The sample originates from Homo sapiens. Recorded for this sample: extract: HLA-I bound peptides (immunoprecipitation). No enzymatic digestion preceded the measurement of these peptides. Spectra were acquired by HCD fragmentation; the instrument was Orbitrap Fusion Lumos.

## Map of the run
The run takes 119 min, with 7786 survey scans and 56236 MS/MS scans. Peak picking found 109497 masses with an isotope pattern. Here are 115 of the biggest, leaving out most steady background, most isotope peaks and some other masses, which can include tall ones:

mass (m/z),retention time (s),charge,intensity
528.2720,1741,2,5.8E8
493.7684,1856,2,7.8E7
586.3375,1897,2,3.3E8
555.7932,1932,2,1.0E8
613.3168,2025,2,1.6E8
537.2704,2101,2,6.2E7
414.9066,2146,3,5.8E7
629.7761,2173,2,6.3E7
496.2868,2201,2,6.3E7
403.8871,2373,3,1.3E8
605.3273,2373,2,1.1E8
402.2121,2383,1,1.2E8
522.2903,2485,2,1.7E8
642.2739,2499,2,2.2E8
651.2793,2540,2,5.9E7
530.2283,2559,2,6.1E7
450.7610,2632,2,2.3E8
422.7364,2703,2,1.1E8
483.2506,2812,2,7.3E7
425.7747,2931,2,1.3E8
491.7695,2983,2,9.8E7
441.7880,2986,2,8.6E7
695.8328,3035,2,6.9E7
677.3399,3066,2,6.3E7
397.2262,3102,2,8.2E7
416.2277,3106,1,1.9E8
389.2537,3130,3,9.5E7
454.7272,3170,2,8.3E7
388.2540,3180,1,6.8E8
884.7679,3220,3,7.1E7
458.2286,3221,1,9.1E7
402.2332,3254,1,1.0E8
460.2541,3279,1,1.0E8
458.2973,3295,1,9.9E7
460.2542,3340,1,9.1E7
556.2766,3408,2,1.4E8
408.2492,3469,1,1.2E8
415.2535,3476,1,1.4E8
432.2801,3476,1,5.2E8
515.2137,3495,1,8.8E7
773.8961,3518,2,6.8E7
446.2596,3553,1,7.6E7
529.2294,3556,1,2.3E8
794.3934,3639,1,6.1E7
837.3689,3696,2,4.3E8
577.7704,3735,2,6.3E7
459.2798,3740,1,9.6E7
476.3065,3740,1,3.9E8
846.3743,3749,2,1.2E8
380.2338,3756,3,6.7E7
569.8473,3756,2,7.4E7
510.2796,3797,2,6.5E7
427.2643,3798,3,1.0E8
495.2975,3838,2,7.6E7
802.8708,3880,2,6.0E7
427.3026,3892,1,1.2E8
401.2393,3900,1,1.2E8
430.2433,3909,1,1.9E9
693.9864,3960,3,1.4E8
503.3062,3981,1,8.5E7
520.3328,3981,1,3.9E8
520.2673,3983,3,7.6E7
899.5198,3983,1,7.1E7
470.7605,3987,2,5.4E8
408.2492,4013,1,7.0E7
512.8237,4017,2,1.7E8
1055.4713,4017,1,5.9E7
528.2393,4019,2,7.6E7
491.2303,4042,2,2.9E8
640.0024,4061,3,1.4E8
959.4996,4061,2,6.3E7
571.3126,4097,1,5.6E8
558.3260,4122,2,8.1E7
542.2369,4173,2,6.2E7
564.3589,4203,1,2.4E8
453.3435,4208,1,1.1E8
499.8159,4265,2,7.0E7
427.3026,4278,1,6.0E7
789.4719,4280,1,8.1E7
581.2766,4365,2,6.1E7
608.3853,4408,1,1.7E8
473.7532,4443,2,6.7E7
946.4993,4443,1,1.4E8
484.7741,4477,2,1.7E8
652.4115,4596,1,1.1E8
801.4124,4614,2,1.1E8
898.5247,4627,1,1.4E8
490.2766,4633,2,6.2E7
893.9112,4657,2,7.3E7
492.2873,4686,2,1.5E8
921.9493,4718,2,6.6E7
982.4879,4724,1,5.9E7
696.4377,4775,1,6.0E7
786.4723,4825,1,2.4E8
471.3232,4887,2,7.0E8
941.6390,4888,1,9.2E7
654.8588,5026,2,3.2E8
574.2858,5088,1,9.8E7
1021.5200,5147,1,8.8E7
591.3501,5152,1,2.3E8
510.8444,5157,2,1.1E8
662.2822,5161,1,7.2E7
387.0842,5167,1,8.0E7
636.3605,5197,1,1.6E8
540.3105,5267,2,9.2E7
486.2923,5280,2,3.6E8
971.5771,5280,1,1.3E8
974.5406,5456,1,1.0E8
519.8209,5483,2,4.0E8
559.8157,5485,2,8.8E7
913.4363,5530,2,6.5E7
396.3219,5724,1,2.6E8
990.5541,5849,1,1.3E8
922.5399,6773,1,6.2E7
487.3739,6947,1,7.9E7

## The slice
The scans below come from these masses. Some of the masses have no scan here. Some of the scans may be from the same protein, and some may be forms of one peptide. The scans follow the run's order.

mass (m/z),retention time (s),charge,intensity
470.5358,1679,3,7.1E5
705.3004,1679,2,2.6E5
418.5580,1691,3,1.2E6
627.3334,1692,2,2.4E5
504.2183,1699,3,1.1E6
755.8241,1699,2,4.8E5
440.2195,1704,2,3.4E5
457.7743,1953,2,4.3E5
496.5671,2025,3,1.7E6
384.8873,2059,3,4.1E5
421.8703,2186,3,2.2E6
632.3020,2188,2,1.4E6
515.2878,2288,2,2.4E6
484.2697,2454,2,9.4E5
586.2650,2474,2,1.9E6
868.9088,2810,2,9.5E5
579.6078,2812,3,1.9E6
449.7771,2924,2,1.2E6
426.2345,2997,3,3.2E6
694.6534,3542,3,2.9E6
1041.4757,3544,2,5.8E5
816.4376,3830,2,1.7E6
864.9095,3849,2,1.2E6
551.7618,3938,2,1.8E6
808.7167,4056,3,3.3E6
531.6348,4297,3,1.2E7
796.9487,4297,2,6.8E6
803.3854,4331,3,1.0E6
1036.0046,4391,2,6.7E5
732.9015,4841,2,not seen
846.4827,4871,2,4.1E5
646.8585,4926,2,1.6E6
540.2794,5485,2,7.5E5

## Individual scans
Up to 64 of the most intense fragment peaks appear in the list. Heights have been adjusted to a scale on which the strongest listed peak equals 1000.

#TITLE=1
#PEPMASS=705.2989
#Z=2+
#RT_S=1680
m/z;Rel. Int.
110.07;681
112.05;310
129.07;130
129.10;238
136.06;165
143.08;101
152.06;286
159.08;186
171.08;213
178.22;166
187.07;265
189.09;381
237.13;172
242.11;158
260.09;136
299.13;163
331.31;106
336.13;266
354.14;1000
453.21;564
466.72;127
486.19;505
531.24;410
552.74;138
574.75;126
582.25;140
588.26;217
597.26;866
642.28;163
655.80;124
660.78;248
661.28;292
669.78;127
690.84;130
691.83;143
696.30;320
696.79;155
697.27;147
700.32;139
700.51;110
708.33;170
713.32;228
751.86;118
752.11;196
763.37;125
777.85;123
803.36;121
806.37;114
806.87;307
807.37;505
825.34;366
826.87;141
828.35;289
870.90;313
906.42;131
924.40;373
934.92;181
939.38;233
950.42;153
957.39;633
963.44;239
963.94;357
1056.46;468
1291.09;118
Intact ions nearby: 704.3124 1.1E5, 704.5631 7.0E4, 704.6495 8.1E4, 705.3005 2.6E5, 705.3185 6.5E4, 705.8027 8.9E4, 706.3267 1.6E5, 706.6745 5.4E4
Proposed peptide: SEHVEDAGVHSGDA (confidence 0.99)
Protein: Carbamoyl-phosphate synthase [ammonia], mitochondrial (CPS1, P31327)
Ion assignments:
110.07  immonium H
129.07  internal AG
187.07  y2-18
189.09  a2
237.13  internal HV
260.09  internal SGD
336.13  b3-18
354.14  b3
453.21  b4
486.19  y5
531.24  b10(2+)
574.75  b11(2+)
582.25  b5
588.26  y12-18(2+)
597.26  y12(2+)
642.28  y7
660.78  b13(2+)
661.28  b13(2+) 13C
696.30  precursor-18(2+)
696.79  precursor-17(2+)
697.27  b6
713.32  y8
825.34  b8
828.35  y9
924.40  b9
939.38  y10-18
957.39  y10
1056.46  y11

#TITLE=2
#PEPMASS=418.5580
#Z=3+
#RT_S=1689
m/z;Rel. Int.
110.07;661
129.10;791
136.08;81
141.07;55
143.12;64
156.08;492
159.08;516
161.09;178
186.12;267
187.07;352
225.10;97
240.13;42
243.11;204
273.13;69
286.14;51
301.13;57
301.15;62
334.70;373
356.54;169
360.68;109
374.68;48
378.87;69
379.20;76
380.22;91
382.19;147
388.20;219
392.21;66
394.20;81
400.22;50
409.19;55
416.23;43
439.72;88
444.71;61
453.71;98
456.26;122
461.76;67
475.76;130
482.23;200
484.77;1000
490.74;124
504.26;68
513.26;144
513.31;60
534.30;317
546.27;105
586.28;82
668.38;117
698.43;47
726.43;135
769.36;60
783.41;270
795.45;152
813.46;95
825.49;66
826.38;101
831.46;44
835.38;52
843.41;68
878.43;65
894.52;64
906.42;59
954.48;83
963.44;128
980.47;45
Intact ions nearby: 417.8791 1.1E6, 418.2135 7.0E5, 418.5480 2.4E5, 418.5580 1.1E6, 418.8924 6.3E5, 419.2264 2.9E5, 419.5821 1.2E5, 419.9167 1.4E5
Proposed peptide: DAVGKDGRVISH (confidence 0.99)
Protein: Carbamoyl-phosphate synthase [ammonia], mitochondrial (CPS1, P31327)
Ion assignments:
110.07  immonium H
156.08  y1
159.08  a2
186.12  internal GK
187.07  b2
225.10  y2-18
243.11  y2
286.14  b3
301.15  internal GKD
334.70  y6(2+)
356.54  y10(3+)
380.22  y11(3+)
392.21  y7(2+)
400.22  internal VGKD
456.26  y8(2+)
475.76  y9-18(2+)
484.77  y9(2+)
534.30  y10(2+)
586.28  b6
668.38  y6
783.41  y7

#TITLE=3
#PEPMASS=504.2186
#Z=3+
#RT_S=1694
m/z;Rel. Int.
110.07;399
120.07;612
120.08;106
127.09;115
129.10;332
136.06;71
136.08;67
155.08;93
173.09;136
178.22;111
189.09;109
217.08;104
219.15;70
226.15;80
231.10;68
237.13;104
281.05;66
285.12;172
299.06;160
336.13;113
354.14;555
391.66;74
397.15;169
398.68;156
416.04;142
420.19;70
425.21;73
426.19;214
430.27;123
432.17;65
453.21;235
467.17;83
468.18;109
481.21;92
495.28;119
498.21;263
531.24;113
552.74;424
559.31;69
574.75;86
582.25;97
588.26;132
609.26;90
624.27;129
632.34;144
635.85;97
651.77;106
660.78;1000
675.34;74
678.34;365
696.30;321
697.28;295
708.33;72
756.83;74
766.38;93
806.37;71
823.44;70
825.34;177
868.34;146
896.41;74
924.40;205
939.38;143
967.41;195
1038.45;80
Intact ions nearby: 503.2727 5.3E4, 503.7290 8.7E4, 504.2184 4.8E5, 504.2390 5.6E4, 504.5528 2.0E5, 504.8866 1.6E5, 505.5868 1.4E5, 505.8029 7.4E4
Relative to scan 1, the neutral mass is about 101.05 Da heavier. Shared peaks include scan 1's b4, b5, b6, b8, b9, b10(2+), b11(2+) and b13(2+).
Proposed peptide: SEHVEDAGVHSGDAT (confidence 0.99)
Protein: Carbamoyl-phosphate synthase [ammonia], mitochondrial (CPS1, P31327)
Ion assignments:
110.07  immonium H
120.07  y1
173.09  y2-18
189.09  a2
217.08  b2
237.13  internal HV
285.12  y6-18(2+)
336.13  b3-18
354.14  b3
397.15  internal HSGD
398.68  y9-18(2+)
425.21  a4
432.17  y5-18
453.21  b4
481.21  internal HVED
498.21  precursor-18(3+)
531.24  b10(2+)
574.75  b11(2+)
582.25  b5
651.77  b13-18(2+)
660.78  b13(2+)
696.30  b14(2+)
697.28  b6
825.34  b8
896.41  a9
924.40  b9

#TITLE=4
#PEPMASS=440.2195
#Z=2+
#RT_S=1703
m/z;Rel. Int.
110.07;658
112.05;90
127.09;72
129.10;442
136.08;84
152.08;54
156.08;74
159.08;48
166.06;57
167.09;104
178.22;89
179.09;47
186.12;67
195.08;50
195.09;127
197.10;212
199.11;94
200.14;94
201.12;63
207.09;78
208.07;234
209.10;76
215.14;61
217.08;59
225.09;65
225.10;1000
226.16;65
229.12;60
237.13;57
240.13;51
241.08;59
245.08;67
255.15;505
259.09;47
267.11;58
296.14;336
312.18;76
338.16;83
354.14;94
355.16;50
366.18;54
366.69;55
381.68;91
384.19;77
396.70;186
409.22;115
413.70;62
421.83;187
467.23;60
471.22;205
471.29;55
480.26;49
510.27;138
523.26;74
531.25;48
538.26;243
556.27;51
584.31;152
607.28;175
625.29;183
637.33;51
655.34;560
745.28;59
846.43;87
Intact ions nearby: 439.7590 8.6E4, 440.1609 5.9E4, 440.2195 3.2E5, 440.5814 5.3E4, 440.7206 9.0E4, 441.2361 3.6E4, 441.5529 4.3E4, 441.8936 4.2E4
Proposed peptide: SHAISEHV (confidence 0.99)
Protein: Carbamoyl-phosphate synthase [ammonia], mitochondrial (CPS1, P31327)
Ion assignments:
110.07  immonium H
197.10  a2
201.12  internal IS
207.09  b2-18
209.10  internal HA
217.08  internal SE
225.10  b2
237.13  y2-18
255.15  y2
267.11  internal EH
296.14  b3
354.14  internal SEH
366.18  y3-18
381.68  b7(2+)
384.19  y3
396.70  y7(2+)
409.22  b4
467.23  internal ISEH
471.22  y4
584.31  y5
607.28  b6-18
625.29  b6
637.33  y6-18
655.34  y6

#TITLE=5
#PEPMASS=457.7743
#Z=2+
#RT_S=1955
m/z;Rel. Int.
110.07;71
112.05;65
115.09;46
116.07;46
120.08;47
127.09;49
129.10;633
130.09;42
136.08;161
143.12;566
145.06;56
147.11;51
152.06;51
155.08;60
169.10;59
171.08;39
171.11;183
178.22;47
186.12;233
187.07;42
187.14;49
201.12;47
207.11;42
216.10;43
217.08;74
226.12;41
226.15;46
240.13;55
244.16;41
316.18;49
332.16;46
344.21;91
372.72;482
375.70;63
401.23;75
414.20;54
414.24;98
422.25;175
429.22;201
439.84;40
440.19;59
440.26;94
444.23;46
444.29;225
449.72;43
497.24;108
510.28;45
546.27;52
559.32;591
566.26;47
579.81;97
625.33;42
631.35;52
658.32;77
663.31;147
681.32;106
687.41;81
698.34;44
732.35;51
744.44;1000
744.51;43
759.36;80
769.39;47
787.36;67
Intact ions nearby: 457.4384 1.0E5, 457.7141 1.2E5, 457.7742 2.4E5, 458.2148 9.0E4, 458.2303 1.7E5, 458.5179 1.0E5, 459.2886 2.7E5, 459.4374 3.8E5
Proposed peptide: AVGKDGRVI (confidence 0.99)
Protein: Carbamoyl-phosphate synthase [ammonia], mitochondrial (CPS1, P31327)
Ion assignments:
143.12  a2
171.11  b2
186.12  internal GK
344.21  y6(2+)
372.72  y7(2+)
422.25  y8(2+)
444.29  y4
559.32  y5
687.41  y6
744.44  y7

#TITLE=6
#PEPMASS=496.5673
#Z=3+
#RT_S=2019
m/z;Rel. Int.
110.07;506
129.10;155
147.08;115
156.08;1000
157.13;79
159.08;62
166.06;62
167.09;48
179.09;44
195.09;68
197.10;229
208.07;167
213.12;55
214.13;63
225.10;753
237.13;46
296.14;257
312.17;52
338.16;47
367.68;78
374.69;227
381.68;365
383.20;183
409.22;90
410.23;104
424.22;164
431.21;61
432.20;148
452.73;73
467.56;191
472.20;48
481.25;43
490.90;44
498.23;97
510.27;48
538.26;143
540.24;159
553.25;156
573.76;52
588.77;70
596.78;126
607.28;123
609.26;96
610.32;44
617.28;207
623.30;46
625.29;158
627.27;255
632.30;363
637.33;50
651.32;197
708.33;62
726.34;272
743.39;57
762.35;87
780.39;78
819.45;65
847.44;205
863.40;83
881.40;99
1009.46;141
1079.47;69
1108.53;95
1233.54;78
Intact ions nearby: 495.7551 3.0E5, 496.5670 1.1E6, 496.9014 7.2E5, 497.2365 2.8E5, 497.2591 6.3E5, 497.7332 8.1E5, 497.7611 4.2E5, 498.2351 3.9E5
Compared with scan 4, the neutral mass is about 608.26 Da heavier. The peaks in common include scan 4's b2, b3, b4, b6 and b7(2+). Moved by the same mass: that scan's y2 to 863.40 (y8 here), y4 to 1079.47 (y10 here).
Proposed peptide: SHAISEHVEDAGVH (confidence 0.99)
Protein: Carbamoyl-phosphate synthase [ammonia], mitochondrial (CPS1, P31327)
Ion assignments:
110.07  immonium H
156.08  y1
197.10  a2
225.10  b2
237.13  y2-18
296.14  b3
312.17  y3
381.68  b7(2+)
383.20  y4
409.22  b4
431.21  b8(2+)
432.20  y8(2+)
467.56  y13(3+)
498.23  y5
540.24  y10(2+)
553.25  b10(2+)
588.77  b11(2+)
596.78  y11(2+)
607.28  b6-18
609.26  y6-18
617.28  b12(2+)
623.30  y12-18(2+)
625.29  b6
627.27  y6
632.30  y12(2+)
708.33  y7-18
726.34  y7
762.35  b7
863.40  y8
1079.47  y10
1233.54  b12

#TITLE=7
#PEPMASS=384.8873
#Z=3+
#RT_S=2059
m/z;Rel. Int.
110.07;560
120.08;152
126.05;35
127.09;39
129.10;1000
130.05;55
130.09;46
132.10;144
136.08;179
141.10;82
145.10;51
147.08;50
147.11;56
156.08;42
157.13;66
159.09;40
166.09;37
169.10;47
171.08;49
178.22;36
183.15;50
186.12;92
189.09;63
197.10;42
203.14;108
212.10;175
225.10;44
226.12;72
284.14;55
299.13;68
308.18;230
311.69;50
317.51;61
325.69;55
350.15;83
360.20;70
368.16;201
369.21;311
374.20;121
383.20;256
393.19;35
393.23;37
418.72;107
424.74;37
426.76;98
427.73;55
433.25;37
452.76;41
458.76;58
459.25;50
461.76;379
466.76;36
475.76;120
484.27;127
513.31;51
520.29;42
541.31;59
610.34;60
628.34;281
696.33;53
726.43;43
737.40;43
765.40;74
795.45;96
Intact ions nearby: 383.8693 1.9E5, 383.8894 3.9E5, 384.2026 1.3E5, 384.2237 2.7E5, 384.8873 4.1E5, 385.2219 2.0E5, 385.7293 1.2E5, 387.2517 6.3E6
Proposed peptide: GKDGRVISHAI (confidence 0.98)
Protein: Carbamoyl-phosphate synthase [ammonia], mitochondrial (CPS1, P31327)
Ion assignments:
110.07  immonium H
132.10  y1
169.10  b2-17
171.08  b4-17(2+)
186.12  b2
203.14  y2
426.76  y8(2+)
466.76  b9-18(2+)
475.76  b9(2+)
484.27  y9(2+)
726.43  b7
795.45  b8-18

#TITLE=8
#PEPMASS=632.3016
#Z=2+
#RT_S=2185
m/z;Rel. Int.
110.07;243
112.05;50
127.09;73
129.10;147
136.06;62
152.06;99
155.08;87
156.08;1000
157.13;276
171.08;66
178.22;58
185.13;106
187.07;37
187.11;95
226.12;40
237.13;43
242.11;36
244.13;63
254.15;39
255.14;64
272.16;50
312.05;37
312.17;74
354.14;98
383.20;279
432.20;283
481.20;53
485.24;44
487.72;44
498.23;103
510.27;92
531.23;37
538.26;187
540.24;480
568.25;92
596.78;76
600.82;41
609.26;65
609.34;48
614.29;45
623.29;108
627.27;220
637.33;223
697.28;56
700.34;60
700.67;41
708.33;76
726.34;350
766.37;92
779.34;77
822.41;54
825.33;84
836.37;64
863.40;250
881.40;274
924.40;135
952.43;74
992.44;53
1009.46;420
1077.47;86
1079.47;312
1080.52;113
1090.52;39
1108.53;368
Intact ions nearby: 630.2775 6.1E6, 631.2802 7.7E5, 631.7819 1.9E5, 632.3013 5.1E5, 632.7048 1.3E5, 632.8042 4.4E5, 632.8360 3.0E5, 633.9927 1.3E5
Compared with scan 6, this peptide measures about 224.09 Da lighter. The peaks in common include that scan's y5, y6, y7, y8, y8(2+), y10, y10(2+) and y11(2+). Moved by the same mass: scan 6's b4 to 185.13 (b2 here), b7 to 538.26 (b5 here), b12 to 1009.46 (b10 here).
Proposed peptide: AISEHVEDAGVH (confidence 0.99)
Protein: Carbamoyl-phosphate synthase [ammonia], mitochondrial (CPS1, P31327)
Ion assignments:
110.07  immonium H
156.08  y1
157.13  a2
185.13  b2
187.07  internal DA
237.13  y2-18
254.15  b3-18
255.14  y2
272.16  b3
312.17  y3
354.14  internal SEH
383.20  y4
432.20  y8(2+)
481.20  internal HVED
487.72  y9-18(2+)
498.23  y5
510.27  a5
531.23  y10-18(2+)
538.26  b5
540.24  y10(2+)
596.78  y11(2+)
609.26  y6-18
609.34  a6
623.29  precursor-18(2+)
627.27  y6
637.33  b6
708.33  y7-18
726.34  y7
766.37  b7
863.40  y8
881.40  b8
952.43  b9
992.44  y9
1009.46  b10
1079.47  y10
1090.52  b11-18
1108.53  b11

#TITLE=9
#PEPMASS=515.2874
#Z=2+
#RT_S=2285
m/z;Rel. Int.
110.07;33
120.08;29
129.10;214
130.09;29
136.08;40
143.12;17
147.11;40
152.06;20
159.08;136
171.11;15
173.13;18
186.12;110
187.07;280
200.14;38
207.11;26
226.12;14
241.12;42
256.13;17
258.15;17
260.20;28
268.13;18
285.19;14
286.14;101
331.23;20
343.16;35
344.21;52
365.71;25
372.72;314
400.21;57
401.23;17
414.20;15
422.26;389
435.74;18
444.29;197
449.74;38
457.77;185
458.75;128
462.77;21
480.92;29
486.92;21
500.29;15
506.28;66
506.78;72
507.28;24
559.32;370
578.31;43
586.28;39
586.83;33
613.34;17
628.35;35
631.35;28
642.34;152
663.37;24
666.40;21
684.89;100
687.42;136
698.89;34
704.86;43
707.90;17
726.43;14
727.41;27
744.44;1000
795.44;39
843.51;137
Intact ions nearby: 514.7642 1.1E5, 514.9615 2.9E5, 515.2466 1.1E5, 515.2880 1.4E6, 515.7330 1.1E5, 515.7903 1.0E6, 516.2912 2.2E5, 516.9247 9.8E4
Relative to scan 5, the neutral mass is about 115.03 Da heavier. The peaks in common include scan 5's y4, y5, y6, y6(2+), y7, y7(2+) and y8(2+). Shifted by that mass: scan 5's b2 to 286.14 (b3 here).
Proposed peptide: DAVGKDGRVI (confidence 0.99)
Protein: Carbamoyl-phosphate synthase [ammonia], mitochondrial (CPS1, P31327)
Ion assignments:
143.12  internal AV-28
159.08  a2
171.11  internal AV
186.12  internal GK
187.07  b2
258.15  a3
268.13  b3-18
285.19  internal VGK
286.14  b3
343.16  b4
344.21  y6(2+)
372.72  y7(2+)
400.21  b8(2+)
422.26  y8(2+)
444.29  y4
449.74  b9(2+)
457.77  y9(2+)
506.28  precursor-18(2+)
506.78  precursor-18(2+) 13C
559.32  y5
586.28  b6
687.42  y6
726.43  y7-18
727.41  y7-17
744.44  y7
843.51  y8

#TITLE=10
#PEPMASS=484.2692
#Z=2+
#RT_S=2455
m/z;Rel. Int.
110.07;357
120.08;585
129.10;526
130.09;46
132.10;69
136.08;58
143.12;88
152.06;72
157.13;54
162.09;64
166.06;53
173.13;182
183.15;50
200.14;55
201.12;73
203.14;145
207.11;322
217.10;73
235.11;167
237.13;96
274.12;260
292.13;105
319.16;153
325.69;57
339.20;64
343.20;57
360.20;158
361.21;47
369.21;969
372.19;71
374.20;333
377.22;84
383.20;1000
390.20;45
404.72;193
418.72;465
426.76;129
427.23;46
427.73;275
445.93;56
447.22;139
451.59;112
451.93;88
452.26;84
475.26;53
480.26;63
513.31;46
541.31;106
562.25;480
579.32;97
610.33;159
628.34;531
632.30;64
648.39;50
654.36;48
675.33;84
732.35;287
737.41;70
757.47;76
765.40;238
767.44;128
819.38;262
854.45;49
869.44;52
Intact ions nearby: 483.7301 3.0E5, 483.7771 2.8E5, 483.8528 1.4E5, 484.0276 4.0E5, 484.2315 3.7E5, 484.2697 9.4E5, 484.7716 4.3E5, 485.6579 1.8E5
Against scan 7, this peptide measures about 185.12 Da lighter. Recurring here: that scan's y1, y2 and y8(2+). Moved by the same mass, divided by the ion's charge: scan 7's b7 to 541.31 (b5 here), b9(2+) to 383.20 (b7(2+) here).
Proposed peptide: DGRVISHAI (confidence 0.98)
Protein: Carbamoyl-phosphate synthase [ammonia], mitochondrial (CPS1, P31327)
Ion assignments:
110.07  immonium H
132.10  y1
203.14  y2
374.20  b7-18(2+)
383.20  b7(2+)
418.72  b8(2+)
426.76  y8(2+)
427.23  y4
475.26  precursor-18(2+)
513.31  a5
541.31  b5
610.33  b6-18
628.34  b6
737.41  a7
765.40  b7

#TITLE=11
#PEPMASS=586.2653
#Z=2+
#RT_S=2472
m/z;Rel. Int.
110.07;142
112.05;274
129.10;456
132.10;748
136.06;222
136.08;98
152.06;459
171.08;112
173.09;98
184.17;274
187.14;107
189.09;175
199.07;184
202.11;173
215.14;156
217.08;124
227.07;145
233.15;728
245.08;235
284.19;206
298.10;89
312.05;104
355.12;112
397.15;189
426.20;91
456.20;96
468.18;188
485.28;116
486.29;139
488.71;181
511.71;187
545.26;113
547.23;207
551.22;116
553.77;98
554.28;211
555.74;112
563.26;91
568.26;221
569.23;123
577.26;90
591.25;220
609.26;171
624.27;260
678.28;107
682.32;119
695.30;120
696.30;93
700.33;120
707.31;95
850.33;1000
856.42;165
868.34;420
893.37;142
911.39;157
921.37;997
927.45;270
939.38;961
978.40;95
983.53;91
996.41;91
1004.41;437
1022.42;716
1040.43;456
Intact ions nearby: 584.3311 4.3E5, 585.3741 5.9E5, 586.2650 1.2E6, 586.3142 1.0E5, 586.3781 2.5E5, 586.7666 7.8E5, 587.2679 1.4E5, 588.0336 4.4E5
Proposed peptide: EDAGVHSGDATL (confidence 0.99)
Protein: Carbamoyl-phosphate synthase [ammonia], mitochondrial (CPS1, P31327)
Ion assignments:
110.07  immonium H
132.10  y1
173.09  internal AT
215.14  y2-18
217.08  a2
227.07  b2-18
233.15  y2
245.08  b2
298.10  b3-18
355.12  b4-18
397.15  internal HSGD
511.71  b11-18(2+)
545.26  y6-18
577.26  precursor-18(2+)
591.25  b6-18
609.26  b6
678.28  b7-18
682.32  y7-18
696.30  b7
700.33  y7
850.33  b9-18
856.42  y9
868.34  b9
911.39  a10
921.37  b10-18
927.45  y10
939.38  b10
1022.42  b11-18
1040.43  b11

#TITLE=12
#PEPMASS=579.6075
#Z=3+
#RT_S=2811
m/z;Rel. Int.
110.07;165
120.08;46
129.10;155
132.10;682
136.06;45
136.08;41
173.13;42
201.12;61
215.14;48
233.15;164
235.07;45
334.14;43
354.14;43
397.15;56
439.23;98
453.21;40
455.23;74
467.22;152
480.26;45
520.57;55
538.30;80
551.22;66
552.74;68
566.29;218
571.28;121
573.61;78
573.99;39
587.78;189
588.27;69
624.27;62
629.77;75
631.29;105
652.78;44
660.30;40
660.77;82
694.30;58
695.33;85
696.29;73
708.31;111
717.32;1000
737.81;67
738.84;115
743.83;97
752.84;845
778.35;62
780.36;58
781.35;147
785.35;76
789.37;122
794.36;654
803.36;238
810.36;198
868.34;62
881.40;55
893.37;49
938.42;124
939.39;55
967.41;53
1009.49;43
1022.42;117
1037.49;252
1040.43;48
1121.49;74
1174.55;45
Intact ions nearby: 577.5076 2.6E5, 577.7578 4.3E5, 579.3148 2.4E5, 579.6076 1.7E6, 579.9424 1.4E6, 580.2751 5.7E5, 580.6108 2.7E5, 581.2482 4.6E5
Against scan 11, the neutral mass is about 565.28 Da heavier. Shared peaks include that scan's y1 and y2. Moved by the same mass: that scan's b2 to 810.36 (b7 here), b6 to 1174.55 (b11 here).
Proposed peptide: ISEHVEDAGVHSGDATL (confidence 0.99)
Protein: Carbamoyl-phosphate synthase [ammonia], mitochondrial (CPS1, P31327)
Ion assignments:
110.07  immonium H
132.10  y1
173.13  a2
201.12  b2
215.14  y2-18
233.15  y2
354.14  internal SEH
397.15  internal HSGD
439.23  a4
453.21  internal SEHV
455.23  y10-18(2+)
467.22  b4
538.30  a5
566.29  b5
573.61  precursor-18(3+)
587.78  b11(2+)
631.29  b12(2+)
695.33  b6
708.31  b14-18(2+)
717.32  b14(2+)
743.83  b15-18(2+)
752.84  b15(2+)
794.36  b16-18(2+)
803.36  b16(2+)
810.36  b7
881.40  b8
938.42  b9
1009.49  a10
1037.49  b10
1174.55  b11

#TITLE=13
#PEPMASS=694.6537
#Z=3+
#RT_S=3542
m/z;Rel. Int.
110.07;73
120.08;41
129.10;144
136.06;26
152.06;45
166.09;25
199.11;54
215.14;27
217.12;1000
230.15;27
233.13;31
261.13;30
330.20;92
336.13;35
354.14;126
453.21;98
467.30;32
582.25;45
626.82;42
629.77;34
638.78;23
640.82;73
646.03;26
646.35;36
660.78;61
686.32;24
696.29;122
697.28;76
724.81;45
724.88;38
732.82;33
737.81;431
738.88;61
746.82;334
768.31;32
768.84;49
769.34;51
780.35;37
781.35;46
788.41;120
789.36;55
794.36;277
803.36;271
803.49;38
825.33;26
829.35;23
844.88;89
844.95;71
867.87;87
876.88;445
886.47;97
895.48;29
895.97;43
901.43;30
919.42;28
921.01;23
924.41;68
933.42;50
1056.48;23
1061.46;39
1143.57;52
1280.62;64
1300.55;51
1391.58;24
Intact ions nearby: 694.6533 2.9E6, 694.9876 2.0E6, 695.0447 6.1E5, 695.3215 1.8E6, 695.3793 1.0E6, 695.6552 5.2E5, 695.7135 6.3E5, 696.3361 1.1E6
Against scan 3, the neutral mass is about 571.31 Da heavier. Recurring here: scan 3's b3, b4, b5, b6, b9, b13(2+) and b14(2+).
Proposed peptide: SEHVEDAGVHSGDATLM(+15.99)LPT (confidence 0.99)
Protein: Carbamoyl-phosphate synthase [ammonia], mitochondrial (CPS1, P31327)
Ion assignments:
110.07  immonium H
199.11  y2-18
215.14  internal TL
217.12  y2
233.13  internal LM(+15.99)-28
261.13  internal LM(+15.99)
330.20  y3
336.13  b3-18
354.14  b3
453.21  b4
582.25  b5
660.78  b13(2+)
696.29  b14(2+)
697.28  b6
737.81  b15-18(2+)
746.82  b15(2+)
768.31  b7
794.36  b16-18(2+)
803.36  b16(2+)
867.87  b17-18(2+)
876.88  b17(2+)
924.41  b9
933.42  b18(2+)
1061.46  b10
1391.58  b14

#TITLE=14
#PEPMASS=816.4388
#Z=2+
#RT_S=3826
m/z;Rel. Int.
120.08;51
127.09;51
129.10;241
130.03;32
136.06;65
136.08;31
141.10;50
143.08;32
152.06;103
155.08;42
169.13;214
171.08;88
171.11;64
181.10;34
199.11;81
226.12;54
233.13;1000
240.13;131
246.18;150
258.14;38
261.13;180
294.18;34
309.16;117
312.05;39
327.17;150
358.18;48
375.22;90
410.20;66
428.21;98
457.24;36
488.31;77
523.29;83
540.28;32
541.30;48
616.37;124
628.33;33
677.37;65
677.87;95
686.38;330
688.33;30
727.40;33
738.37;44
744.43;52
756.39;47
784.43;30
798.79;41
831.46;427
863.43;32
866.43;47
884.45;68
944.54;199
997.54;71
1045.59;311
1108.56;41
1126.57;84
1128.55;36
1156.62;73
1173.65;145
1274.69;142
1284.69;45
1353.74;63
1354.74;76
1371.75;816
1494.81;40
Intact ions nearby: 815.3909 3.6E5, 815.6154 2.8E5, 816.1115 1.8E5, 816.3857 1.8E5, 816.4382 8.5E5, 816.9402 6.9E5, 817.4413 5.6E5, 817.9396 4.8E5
Proposed peptide: M(+15.99)LPTQTISQGAIEKV (confidence 0.99)
Protein: Carbamoyl-phosphate synthase [ammonia], mitochondrial (CPS1, P31327)
Ion assignments:
171.11  internal PT-28
181.10  internal PT-18
199.11  internal PT
233.13  a2
240.13  internal EK-18
246.18  y2
258.14  internal EK
261.13  b2
294.18  b3-64
309.16  internal PTQ-18
327.17  internal PTQ
358.18  b3
375.22  y3
428.21  internal PTQT
488.31  y4
523.29  b5-64
541.30  internal PTQTI
616.37  y6
628.33  internal PTQTIS
677.37  y13-18(2+)
677.87  y13-17(2+)
686.38  y13(2+)
688.33  b6
727.40  y7-17
744.43  y7
831.46  y8
944.54  y9
1045.59  y10
1156.62  y11-17
1173.65  y11
1274.69  y12
1353.74  y13-18
1354.74  y13-18 13C
1371.75  y13

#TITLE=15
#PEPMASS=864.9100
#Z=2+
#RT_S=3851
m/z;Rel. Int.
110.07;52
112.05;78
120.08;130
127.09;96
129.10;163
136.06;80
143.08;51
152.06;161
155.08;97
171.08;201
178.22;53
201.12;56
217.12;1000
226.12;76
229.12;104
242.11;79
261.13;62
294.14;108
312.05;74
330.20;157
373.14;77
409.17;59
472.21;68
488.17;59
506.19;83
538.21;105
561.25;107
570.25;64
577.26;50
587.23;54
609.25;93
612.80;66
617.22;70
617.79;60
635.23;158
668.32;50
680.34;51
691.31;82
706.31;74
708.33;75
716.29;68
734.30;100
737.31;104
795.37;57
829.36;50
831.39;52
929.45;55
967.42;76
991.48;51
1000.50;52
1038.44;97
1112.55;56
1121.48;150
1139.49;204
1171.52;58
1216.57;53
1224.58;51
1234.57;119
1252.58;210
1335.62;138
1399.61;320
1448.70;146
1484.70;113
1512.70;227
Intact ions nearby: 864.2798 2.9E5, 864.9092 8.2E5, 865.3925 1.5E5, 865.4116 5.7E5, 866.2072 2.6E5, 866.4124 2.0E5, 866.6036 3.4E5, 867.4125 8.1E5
Against scan 13, this peptide measures about 353.13 Da lighter. Recurring here: scan 13's y2 and y3. Moved by the same mass, divided by the ion's charge: scan 13's b5 to 229.12 (b2 here), b10 to 708.33 (b7 here), b14 to 1038.44 (b11 here), b15(2+) to 570.25 (b12(2+) here).
Proposed peptide: VEDAGVHSGDATLM(+15.99)LPT (confidence 0.99)
Protein: Carbamoyl-phosphate synthase [ammonia], mitochondrial (CPS1, P31327)
Ion assignments:
110.07  immonium H
201.12  a2
217.12  y2
229.12  b2
261.13  internal LM(+15.99)
330.20  y3
373.14  internal EDAG
472.21  b5
561.25  b12-18(2+)
570.25  b12(2+)
617.79  b13-18(2+)
680.34  a7
691.31  b14-18(2+)
708.33  b7
795.37  b8
967.42  b10
1038.44  b11
1121.48  b12-18
1139.49  b12
1224.58  a13
1234.57  b13-18
1252.58  b13
1335.62  b14-64
1399.61  b14
1448.70  b15-64
1484.70  a15
1512.70  b15

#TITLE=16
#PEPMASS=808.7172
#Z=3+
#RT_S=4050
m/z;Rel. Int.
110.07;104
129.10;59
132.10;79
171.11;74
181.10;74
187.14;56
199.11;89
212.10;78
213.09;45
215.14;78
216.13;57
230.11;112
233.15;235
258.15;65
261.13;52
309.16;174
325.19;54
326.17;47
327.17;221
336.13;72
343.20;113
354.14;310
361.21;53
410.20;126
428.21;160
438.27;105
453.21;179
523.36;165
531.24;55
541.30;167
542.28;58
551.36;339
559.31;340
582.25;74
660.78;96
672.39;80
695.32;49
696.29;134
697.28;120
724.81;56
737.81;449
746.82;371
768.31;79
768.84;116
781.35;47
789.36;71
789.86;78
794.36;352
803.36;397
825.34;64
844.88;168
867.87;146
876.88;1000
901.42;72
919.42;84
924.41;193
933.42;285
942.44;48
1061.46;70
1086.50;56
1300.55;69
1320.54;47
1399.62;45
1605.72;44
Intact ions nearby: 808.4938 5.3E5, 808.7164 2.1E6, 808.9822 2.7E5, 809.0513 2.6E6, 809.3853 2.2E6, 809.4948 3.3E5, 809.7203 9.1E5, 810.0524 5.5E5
Compared with scan 13, this peptide measures about 342.19 Da heavier. Shared peaks include that scan's b9, b10, b13(2+), b14(2+), b15(2+), b16(2+), b17(2+) and b18(2+). Moved by the same mass: that scan's y2 to 559.31 (y5 here), y3 to 672.39 (y6 here).
Proposed peptide: SEHVEDAGVHSGDATLM(+15.99)LPTQTI (confidence 0.99)
Protein: Carbamoyl-phosphate synthase [ammonia], mitochondrial (CPS1, P31327)
Ion assignments:
110.07  immonium H
132.10  y1
171.11  internal PT-28
181.10  internal PT-18
199.11  internal PT
212.10  internal TQ-18
215.14  y2-18
230.11  internal TQ
233.15  y2
261.13  internal LM(+15.99)
309.16  internal PTQ-18
327.17  internal PTQ
336.13  b3-18
343.20  y3-18
354.14  b3
361.21  y3
428.21  internal PTQT
453.21  b4
531.24  b10(2+)
541.30  y5-18
542.28  y5-17
559.31  y5
582.25  b5
660.78  b13(2+)
672.39  y6
696.29  b14(2+)
697.28  b6
737.81  b15-18(2+)
746.82  b15(2+)
768.31  b7
794.36  b16-18(2+)
803.36  b16(2+)
825.34  b8
867.87  b17-18(2+)
876.88  b17(2+)
924.41  b9
933.42  b18(2+)
1061.46  b10
1320.54  b13
1605.72  b16

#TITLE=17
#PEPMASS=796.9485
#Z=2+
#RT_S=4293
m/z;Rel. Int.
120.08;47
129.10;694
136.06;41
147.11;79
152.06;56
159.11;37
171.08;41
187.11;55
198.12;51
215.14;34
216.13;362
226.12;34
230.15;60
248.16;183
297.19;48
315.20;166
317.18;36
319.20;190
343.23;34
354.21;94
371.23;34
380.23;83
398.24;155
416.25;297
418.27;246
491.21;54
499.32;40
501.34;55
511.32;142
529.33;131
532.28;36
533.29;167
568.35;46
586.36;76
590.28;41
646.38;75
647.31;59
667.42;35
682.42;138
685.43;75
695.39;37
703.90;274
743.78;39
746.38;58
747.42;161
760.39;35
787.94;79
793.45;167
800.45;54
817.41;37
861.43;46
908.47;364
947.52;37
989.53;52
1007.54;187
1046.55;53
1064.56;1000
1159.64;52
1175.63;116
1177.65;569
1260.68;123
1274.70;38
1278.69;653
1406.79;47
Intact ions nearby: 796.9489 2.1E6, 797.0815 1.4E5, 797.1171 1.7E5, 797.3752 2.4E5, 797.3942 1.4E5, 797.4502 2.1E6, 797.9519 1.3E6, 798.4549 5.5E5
Proposed peptide: VSKTLGVDFIDVATK (confidence 0.99)
Protein: Carbamoyl-phosphate synthase [ammonia], mitochondrial (CPS1, P31327)
Ion assignments:
120.08  immonium F
129.10  y1-18
147.11  y1
159.11  a2
187.11  b2
198.12  internal SK-18
215.14  internal TL
216.13  internal SK
230.15  y2-18
248.16  y2
297.19  b3-18
315.20  b3
317.18  internal SKT
319.20  y3
343.23  internal KTL
371.23  internal TLGV
398.24  b4-18
416.25  b4
418.27  y4
491.21  internal DFID
501.34  a5
511.32  b5-18
529.33  b5
533.29  y5
568.35  b6-18
586.36  b6
646.38  y6
667.42  b7-18
685.43  b7
703.90  y13(2+)
747.42  y14(2+)
787.94  precursor-18(2+)
793.45  y7
800.45  b8
908.47  y8
947.52  b9
989.53  y9-18
1007.54  y9
1046.55  y10-18
1064.56  y10
1159.64  y11-18
1175.63  b11
1177.65  y11
1260.68  y12-18
1274.70  b12
1278.69  y12
1406.79  y13

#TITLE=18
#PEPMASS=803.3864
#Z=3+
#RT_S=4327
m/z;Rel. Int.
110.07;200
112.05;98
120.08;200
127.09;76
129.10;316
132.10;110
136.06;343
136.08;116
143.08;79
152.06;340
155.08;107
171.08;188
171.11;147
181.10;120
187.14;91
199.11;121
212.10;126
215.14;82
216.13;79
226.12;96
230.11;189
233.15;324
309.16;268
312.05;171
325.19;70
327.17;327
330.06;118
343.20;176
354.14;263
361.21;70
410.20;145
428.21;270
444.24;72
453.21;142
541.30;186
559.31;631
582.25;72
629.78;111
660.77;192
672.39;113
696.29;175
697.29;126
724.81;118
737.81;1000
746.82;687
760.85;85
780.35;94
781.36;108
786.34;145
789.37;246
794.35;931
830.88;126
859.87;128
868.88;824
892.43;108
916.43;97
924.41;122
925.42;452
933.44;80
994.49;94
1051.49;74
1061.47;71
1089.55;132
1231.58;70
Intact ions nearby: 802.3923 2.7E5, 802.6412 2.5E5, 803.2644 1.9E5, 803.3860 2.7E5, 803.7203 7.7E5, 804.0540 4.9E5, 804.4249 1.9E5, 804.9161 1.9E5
Relative to scan 16, the neutral mass is about 15.99 Da lighter. Recurring here: scan 16's b13(2+), b14(2+), b15(2+), y1, y2, y3, y5 and y6. Shifted by that mass, divided by the ion's charge: scan 16's b17(2+) to 868.88, b18(2+) to 925.42.
Proposed peptide: SEHVEDAGVHSGDATLMLPTQTI (confidence 0.99)
Protein: Carbamoyl-phosphate synthase [ammonia], mitochondrial (CPS1, P31327)
Ion assignments:
110.07  immonium H
132.10  y1
171.11  internal PT-28
181.10  internal PT-18
199.11  internal PT
212.10  internal TQ-18
215.14  y2-18
230.11  internal TQ
233.15  y2
309.16  internal PTQ-18
327.17  internal PTQ
343.20  y3-18
354.14  b3
361.21  y3
428.21  internal PTQT
444.24  y4-18
453.21  b4
541.30  y5-18
559.31  y5
582.25  b5
660.77  b13(2+)
672.39  y6
696.29  b14(2+)
697.29  b6
737.81  b15-18(2+)
746.82  b15(2+)
794.35  b16-18(2+)
859.87  b17-18(2+)
868.88  b17(2+)
924.41  b9
925.42  b18(2+)
1061.47  b10

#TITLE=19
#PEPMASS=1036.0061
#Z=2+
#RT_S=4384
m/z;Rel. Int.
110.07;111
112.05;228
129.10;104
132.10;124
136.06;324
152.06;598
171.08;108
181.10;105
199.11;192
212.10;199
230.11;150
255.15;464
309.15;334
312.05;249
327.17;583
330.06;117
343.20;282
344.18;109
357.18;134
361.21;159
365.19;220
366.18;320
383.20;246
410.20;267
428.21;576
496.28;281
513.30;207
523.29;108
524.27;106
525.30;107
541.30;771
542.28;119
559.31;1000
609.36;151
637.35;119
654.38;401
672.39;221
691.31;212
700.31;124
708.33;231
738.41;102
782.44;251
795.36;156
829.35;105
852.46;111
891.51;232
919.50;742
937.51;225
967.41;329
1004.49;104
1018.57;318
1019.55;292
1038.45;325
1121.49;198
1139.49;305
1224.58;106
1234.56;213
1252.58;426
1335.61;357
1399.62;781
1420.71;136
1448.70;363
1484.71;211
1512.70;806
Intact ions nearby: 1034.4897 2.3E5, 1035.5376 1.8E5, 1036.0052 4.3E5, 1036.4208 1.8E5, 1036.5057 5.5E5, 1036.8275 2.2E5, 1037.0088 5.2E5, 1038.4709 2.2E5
Against scan 15, this peptide measures about 342.19 Da heavier. Recurring here: scan 15's b7, b8, b10, b11, b12, b13, b14 and b15. Shifted by that mass: that scan's y2 to 559.31 (y5 here), y3 to 672.39 (y6 here).
Proposed peptide: VEDAGVHSGDATLM(+15.99)LPTQTI (confidence 0.99)
Protein: Carbamoyl-phosphate synthase [ammonia], mitochondrial (CPS1, P31327)
Ion assignments:
110.07  immonium H
132.10  y1
181.10  internal PT-18
199.11  internal PT
212.10  internal TQ-18
230.11  internal TQ
309.15  internal PTQ-18
327.17  internal PTQ
343.20  y3-18
344.18  y3-17
361.21  y3
365.19  internal AGVH
428.21  internal PTQT
541.30  y5-18
542.28  y5-17
559.31  y5
654.38  y6-18
672.39  y6
691.31  b14-18(2+)
700.31  b14(2+)
708.33  b7
795.36  b8
967.41  b10
1038.45  b11
1121.49  b12-18
1139.49  b12
1224.58  a13
1234.56  b13-18
1252.58  b13
1335.61  b14-64
1399.62  b14
1448.70  b15-64
1484.71  a15
1512.70  b15

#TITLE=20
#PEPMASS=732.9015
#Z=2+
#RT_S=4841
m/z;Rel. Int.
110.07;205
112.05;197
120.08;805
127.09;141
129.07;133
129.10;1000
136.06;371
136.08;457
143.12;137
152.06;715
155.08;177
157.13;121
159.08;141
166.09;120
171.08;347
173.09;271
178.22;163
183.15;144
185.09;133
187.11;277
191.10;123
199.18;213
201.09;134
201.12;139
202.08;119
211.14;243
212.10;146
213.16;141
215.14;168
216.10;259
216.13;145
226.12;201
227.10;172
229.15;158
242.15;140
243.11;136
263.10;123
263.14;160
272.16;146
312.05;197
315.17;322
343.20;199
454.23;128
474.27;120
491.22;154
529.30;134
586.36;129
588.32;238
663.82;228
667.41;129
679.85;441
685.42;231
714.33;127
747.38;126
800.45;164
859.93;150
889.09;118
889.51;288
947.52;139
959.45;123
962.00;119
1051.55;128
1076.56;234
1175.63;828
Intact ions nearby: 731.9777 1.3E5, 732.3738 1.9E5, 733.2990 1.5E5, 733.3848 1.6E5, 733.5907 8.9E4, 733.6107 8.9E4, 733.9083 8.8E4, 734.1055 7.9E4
Relative to scan 17, this peptide measures about 128.09 Da lighter. Shared peaks include that scan's b2, b6, b7, b8, b9 and b11. Moved by the same mass: that scan's y3 to 191.10 (y2 here).
Proposed peptide: VSKTLGVDFIDVAT (confidence 0.99)
Protein: Carbamoyl-phosphate synthase [ammonia], mitochondrial (CPS1, P31327)
Ion assignments:
120.08  immonium F
173.09  y2-18
187.11  b2
191.10  y2
272.16  y3-18
474.27  b9(2+)
491.22  internal DFID
586.36  b6
588.32  b11(2+)
667.41  b7-18
685.42  b7
800.45  b8
947.52  b9
1175.63  b11

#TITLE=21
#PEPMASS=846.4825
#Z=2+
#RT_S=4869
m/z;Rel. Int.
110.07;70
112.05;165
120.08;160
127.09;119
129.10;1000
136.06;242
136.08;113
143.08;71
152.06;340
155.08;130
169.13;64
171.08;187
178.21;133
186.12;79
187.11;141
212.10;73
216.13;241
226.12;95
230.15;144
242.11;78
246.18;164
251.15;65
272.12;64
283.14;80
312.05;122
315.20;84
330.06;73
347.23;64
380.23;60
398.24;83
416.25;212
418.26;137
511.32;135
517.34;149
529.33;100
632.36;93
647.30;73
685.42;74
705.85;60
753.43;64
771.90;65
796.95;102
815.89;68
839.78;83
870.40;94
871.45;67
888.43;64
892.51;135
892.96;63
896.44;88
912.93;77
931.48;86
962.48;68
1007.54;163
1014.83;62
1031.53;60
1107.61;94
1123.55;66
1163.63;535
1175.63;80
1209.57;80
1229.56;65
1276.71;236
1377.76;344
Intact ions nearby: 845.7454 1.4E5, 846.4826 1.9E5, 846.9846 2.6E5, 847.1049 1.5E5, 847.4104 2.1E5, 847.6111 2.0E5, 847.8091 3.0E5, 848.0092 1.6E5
Compared with scan 17, the neutral mass is about 99.07 Da heavier. Recurring here: that scan's b2, b3, b4, b5, b7 and b11. Shifted by that mass: scan 17's y1 to 246.18 (y2 here), y2 to 347.23 (y3 here), y3 to 418.26 (y4 here), y4 to 517.34 (y5 here), y5 to 632.36 (y6 here).
Proposed peptide: VSKTLGVDFIDVATKV (confidence 0.99)
Protein: Carbamoyl-phosphate synthase [ammonia], mitochondrial (CPS1, P31327)
Ion assignments:
120.08  immonium F
187.11  b2
246.18  y2
272.12  internal GVD
315.20  b3
347.23  y3
398.24  b4-18
416.25  b4
418.26  y4
511.32  b5-18
517.34  y5
529.33  b5
632.36  y6
685.42  b7
753.43  y14(2+)
796.95  y15(2+)
892.51  y8
1007.54  y9
1163.63  y11
1175.63  b11
1276.71  y12
1377.76  y13

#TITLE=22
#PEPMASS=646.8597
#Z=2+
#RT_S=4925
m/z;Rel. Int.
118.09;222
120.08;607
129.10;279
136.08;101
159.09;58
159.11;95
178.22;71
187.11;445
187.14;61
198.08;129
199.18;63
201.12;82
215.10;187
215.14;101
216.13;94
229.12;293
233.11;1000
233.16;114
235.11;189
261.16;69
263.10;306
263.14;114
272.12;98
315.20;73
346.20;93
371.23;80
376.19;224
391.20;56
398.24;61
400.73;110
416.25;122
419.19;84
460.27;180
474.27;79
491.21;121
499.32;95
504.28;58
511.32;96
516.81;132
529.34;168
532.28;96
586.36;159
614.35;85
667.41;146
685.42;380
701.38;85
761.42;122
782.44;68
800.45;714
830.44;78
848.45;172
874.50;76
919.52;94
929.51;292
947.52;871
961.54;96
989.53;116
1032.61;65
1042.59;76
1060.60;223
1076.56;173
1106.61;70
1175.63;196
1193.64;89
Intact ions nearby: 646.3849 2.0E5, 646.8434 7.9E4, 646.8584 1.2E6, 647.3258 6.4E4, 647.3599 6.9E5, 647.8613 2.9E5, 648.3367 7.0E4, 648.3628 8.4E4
Relative to scan 20, the neutral mass is about 172.08 Da lighter. Shared peaks include that scan's b2, b6, b7, b8, b9, b9(2+) and b11.
Proposed peptide: VSKTLGVDFIDV (confidence 0.99)
Protein: Carbamoyl-phosphate synthase [ammonia], mitochondrial (CPS1, P31327)
Ion assignments:
118.09  y1
120.08  immonium F
159.11  a2
187.11  b2
187.14  internal TL-28
201.12  internal ID-28
215.10  y2-18
215.14  internal TL
216.13  internal SK
229.12  internal ID
233.11  y2
233.16  internal FI-28
235.11  internal DF-28
261.16  internal FI
263.10  internal DF
272.12  internal GVD
315.20  b3
346.20  y3
371.23  internal TLGV
376.19  internal DFI
398.24  b4-18
400.73  b8(2+)
416.25  b4
419.19  internal GVDF
474.27  b9(2+)
491.21  internal DFID
511.32  b5-18
529.34  b5
586.36  b6
667.41  b7-18
685.42  b7
782.44  b8-18
800.45  b8
919.52  a9
929.51  b9-18
947.52  b9
1032.61  a10
1042.59  b10-18
1060.60  b10
1106.61  y10
1175.63  b11
1193.64  y11

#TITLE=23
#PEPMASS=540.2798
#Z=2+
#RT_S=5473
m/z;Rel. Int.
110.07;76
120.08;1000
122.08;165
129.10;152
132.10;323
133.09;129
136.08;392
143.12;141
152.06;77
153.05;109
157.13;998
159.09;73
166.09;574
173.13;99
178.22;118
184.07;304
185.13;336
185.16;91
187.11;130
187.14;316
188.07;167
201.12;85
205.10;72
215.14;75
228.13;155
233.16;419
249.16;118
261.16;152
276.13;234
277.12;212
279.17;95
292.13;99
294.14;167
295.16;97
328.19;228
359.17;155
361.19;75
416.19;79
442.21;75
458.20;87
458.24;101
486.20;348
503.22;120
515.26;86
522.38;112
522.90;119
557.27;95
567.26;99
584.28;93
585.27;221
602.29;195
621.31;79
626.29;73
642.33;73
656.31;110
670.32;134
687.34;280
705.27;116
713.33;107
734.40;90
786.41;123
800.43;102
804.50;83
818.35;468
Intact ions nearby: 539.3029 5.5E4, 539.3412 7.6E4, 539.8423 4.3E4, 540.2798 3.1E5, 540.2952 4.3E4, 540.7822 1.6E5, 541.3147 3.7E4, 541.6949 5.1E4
Proposed peptide: AISGPFNVQF (confidence 0.90)
Protein: Carbamoyl-phosphate synthase [ammonia], mitochondrial (CPS1, P31327)
Ion assignments:
120.08  immonium F
157.13  a2
166.09  y1
185.13  b2
276.13  y2-18
277.12  y2-17
294.14  y2
359.17  internal PFN
361.19  internal FNV
416.19  internal GPFN
458.24  internal PFNV
670.32  b7-17
687.34  b7
786.41  b8

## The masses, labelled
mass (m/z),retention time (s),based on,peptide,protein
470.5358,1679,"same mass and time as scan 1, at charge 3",SEHVEDAGVHSGDA,CPS1
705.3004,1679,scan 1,SEHVEDAGVHSGDA,CPS1
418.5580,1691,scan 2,DAVGKDGRVISH,CPS1
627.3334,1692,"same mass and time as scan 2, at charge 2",DAVGKDGRVISH,CPS1
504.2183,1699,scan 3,SEHVEDAGVHSGDAT,CPS1
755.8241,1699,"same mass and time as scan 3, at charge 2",SEHVEDAGVHSGDAT,CPS1
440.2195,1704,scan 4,SHAISEHV,CPS1
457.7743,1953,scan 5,AVGKDGRVI,CPS1
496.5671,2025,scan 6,SHAISEHVEDAGVH,CPS1
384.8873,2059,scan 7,GKDGRVISHAI,CPS1
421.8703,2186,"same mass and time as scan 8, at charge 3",AISEHVEDAGVH,CPS1
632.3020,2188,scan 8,AISEHVEDAGVH,CPS1
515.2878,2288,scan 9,DAVGKDGRVI,CPS1
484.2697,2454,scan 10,DGRVISHAI,CPS1
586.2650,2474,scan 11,EDAGVHSGDATL,CPS1
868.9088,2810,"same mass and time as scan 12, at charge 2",ISEHVEDAGVHSGDATL,CPS1
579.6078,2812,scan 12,ISEHVEDAGVHSGDATL,CPS1
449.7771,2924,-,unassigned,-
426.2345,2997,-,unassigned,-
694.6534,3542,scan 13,SEHVEDAGVHSGDATLM(+15.99)LPT,CPS1
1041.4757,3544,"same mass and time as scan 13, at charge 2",SEHVEDAGVHSGDATLM(+15.99)LPT,CPS1
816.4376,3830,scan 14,M(+15.99)LPTQTISQGAIEKV,CPS1
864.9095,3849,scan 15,VEDAGVHSGDATLM(+15.99)LPT,CPS1
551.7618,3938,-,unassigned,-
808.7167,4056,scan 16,SEHVEDAGVHSGDATLM(+15.99)LPTQTI,CPS1
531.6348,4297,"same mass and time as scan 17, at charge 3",VSKTLGVDFIDVATK,CPS1
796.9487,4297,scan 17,VSKTLGVDFIDVATK,CPS1
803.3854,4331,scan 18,SEHVEDAGVHSGDATLMLPTQTI,CPS1
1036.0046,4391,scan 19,VEDAGVHSGDATLM(+15.99)LPTQTI,CPS1
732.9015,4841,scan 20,VSKTLGVDFIDVAT,CPS1
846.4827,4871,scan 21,VSKTLGVDFIDVATKV,CPS1
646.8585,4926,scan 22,VSKTLGVDFIDV,CPS1
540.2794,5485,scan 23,AISGPFNVQF,CPS1

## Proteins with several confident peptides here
- Scans 1, 2, 3, 4, 5, 6, 7, 8, 9, 10, 11, 12, 13, 14, 15, 16, 17, 18, 19, 20, 21, 22 and 23: 22 peptides of Carbamoyl-phosphate synthase [ammonia], mitochondrial (CPS1, P31327). These scans cover residues 1179-1223, 1235-1244 and 1267-1282 of its 1500 residues.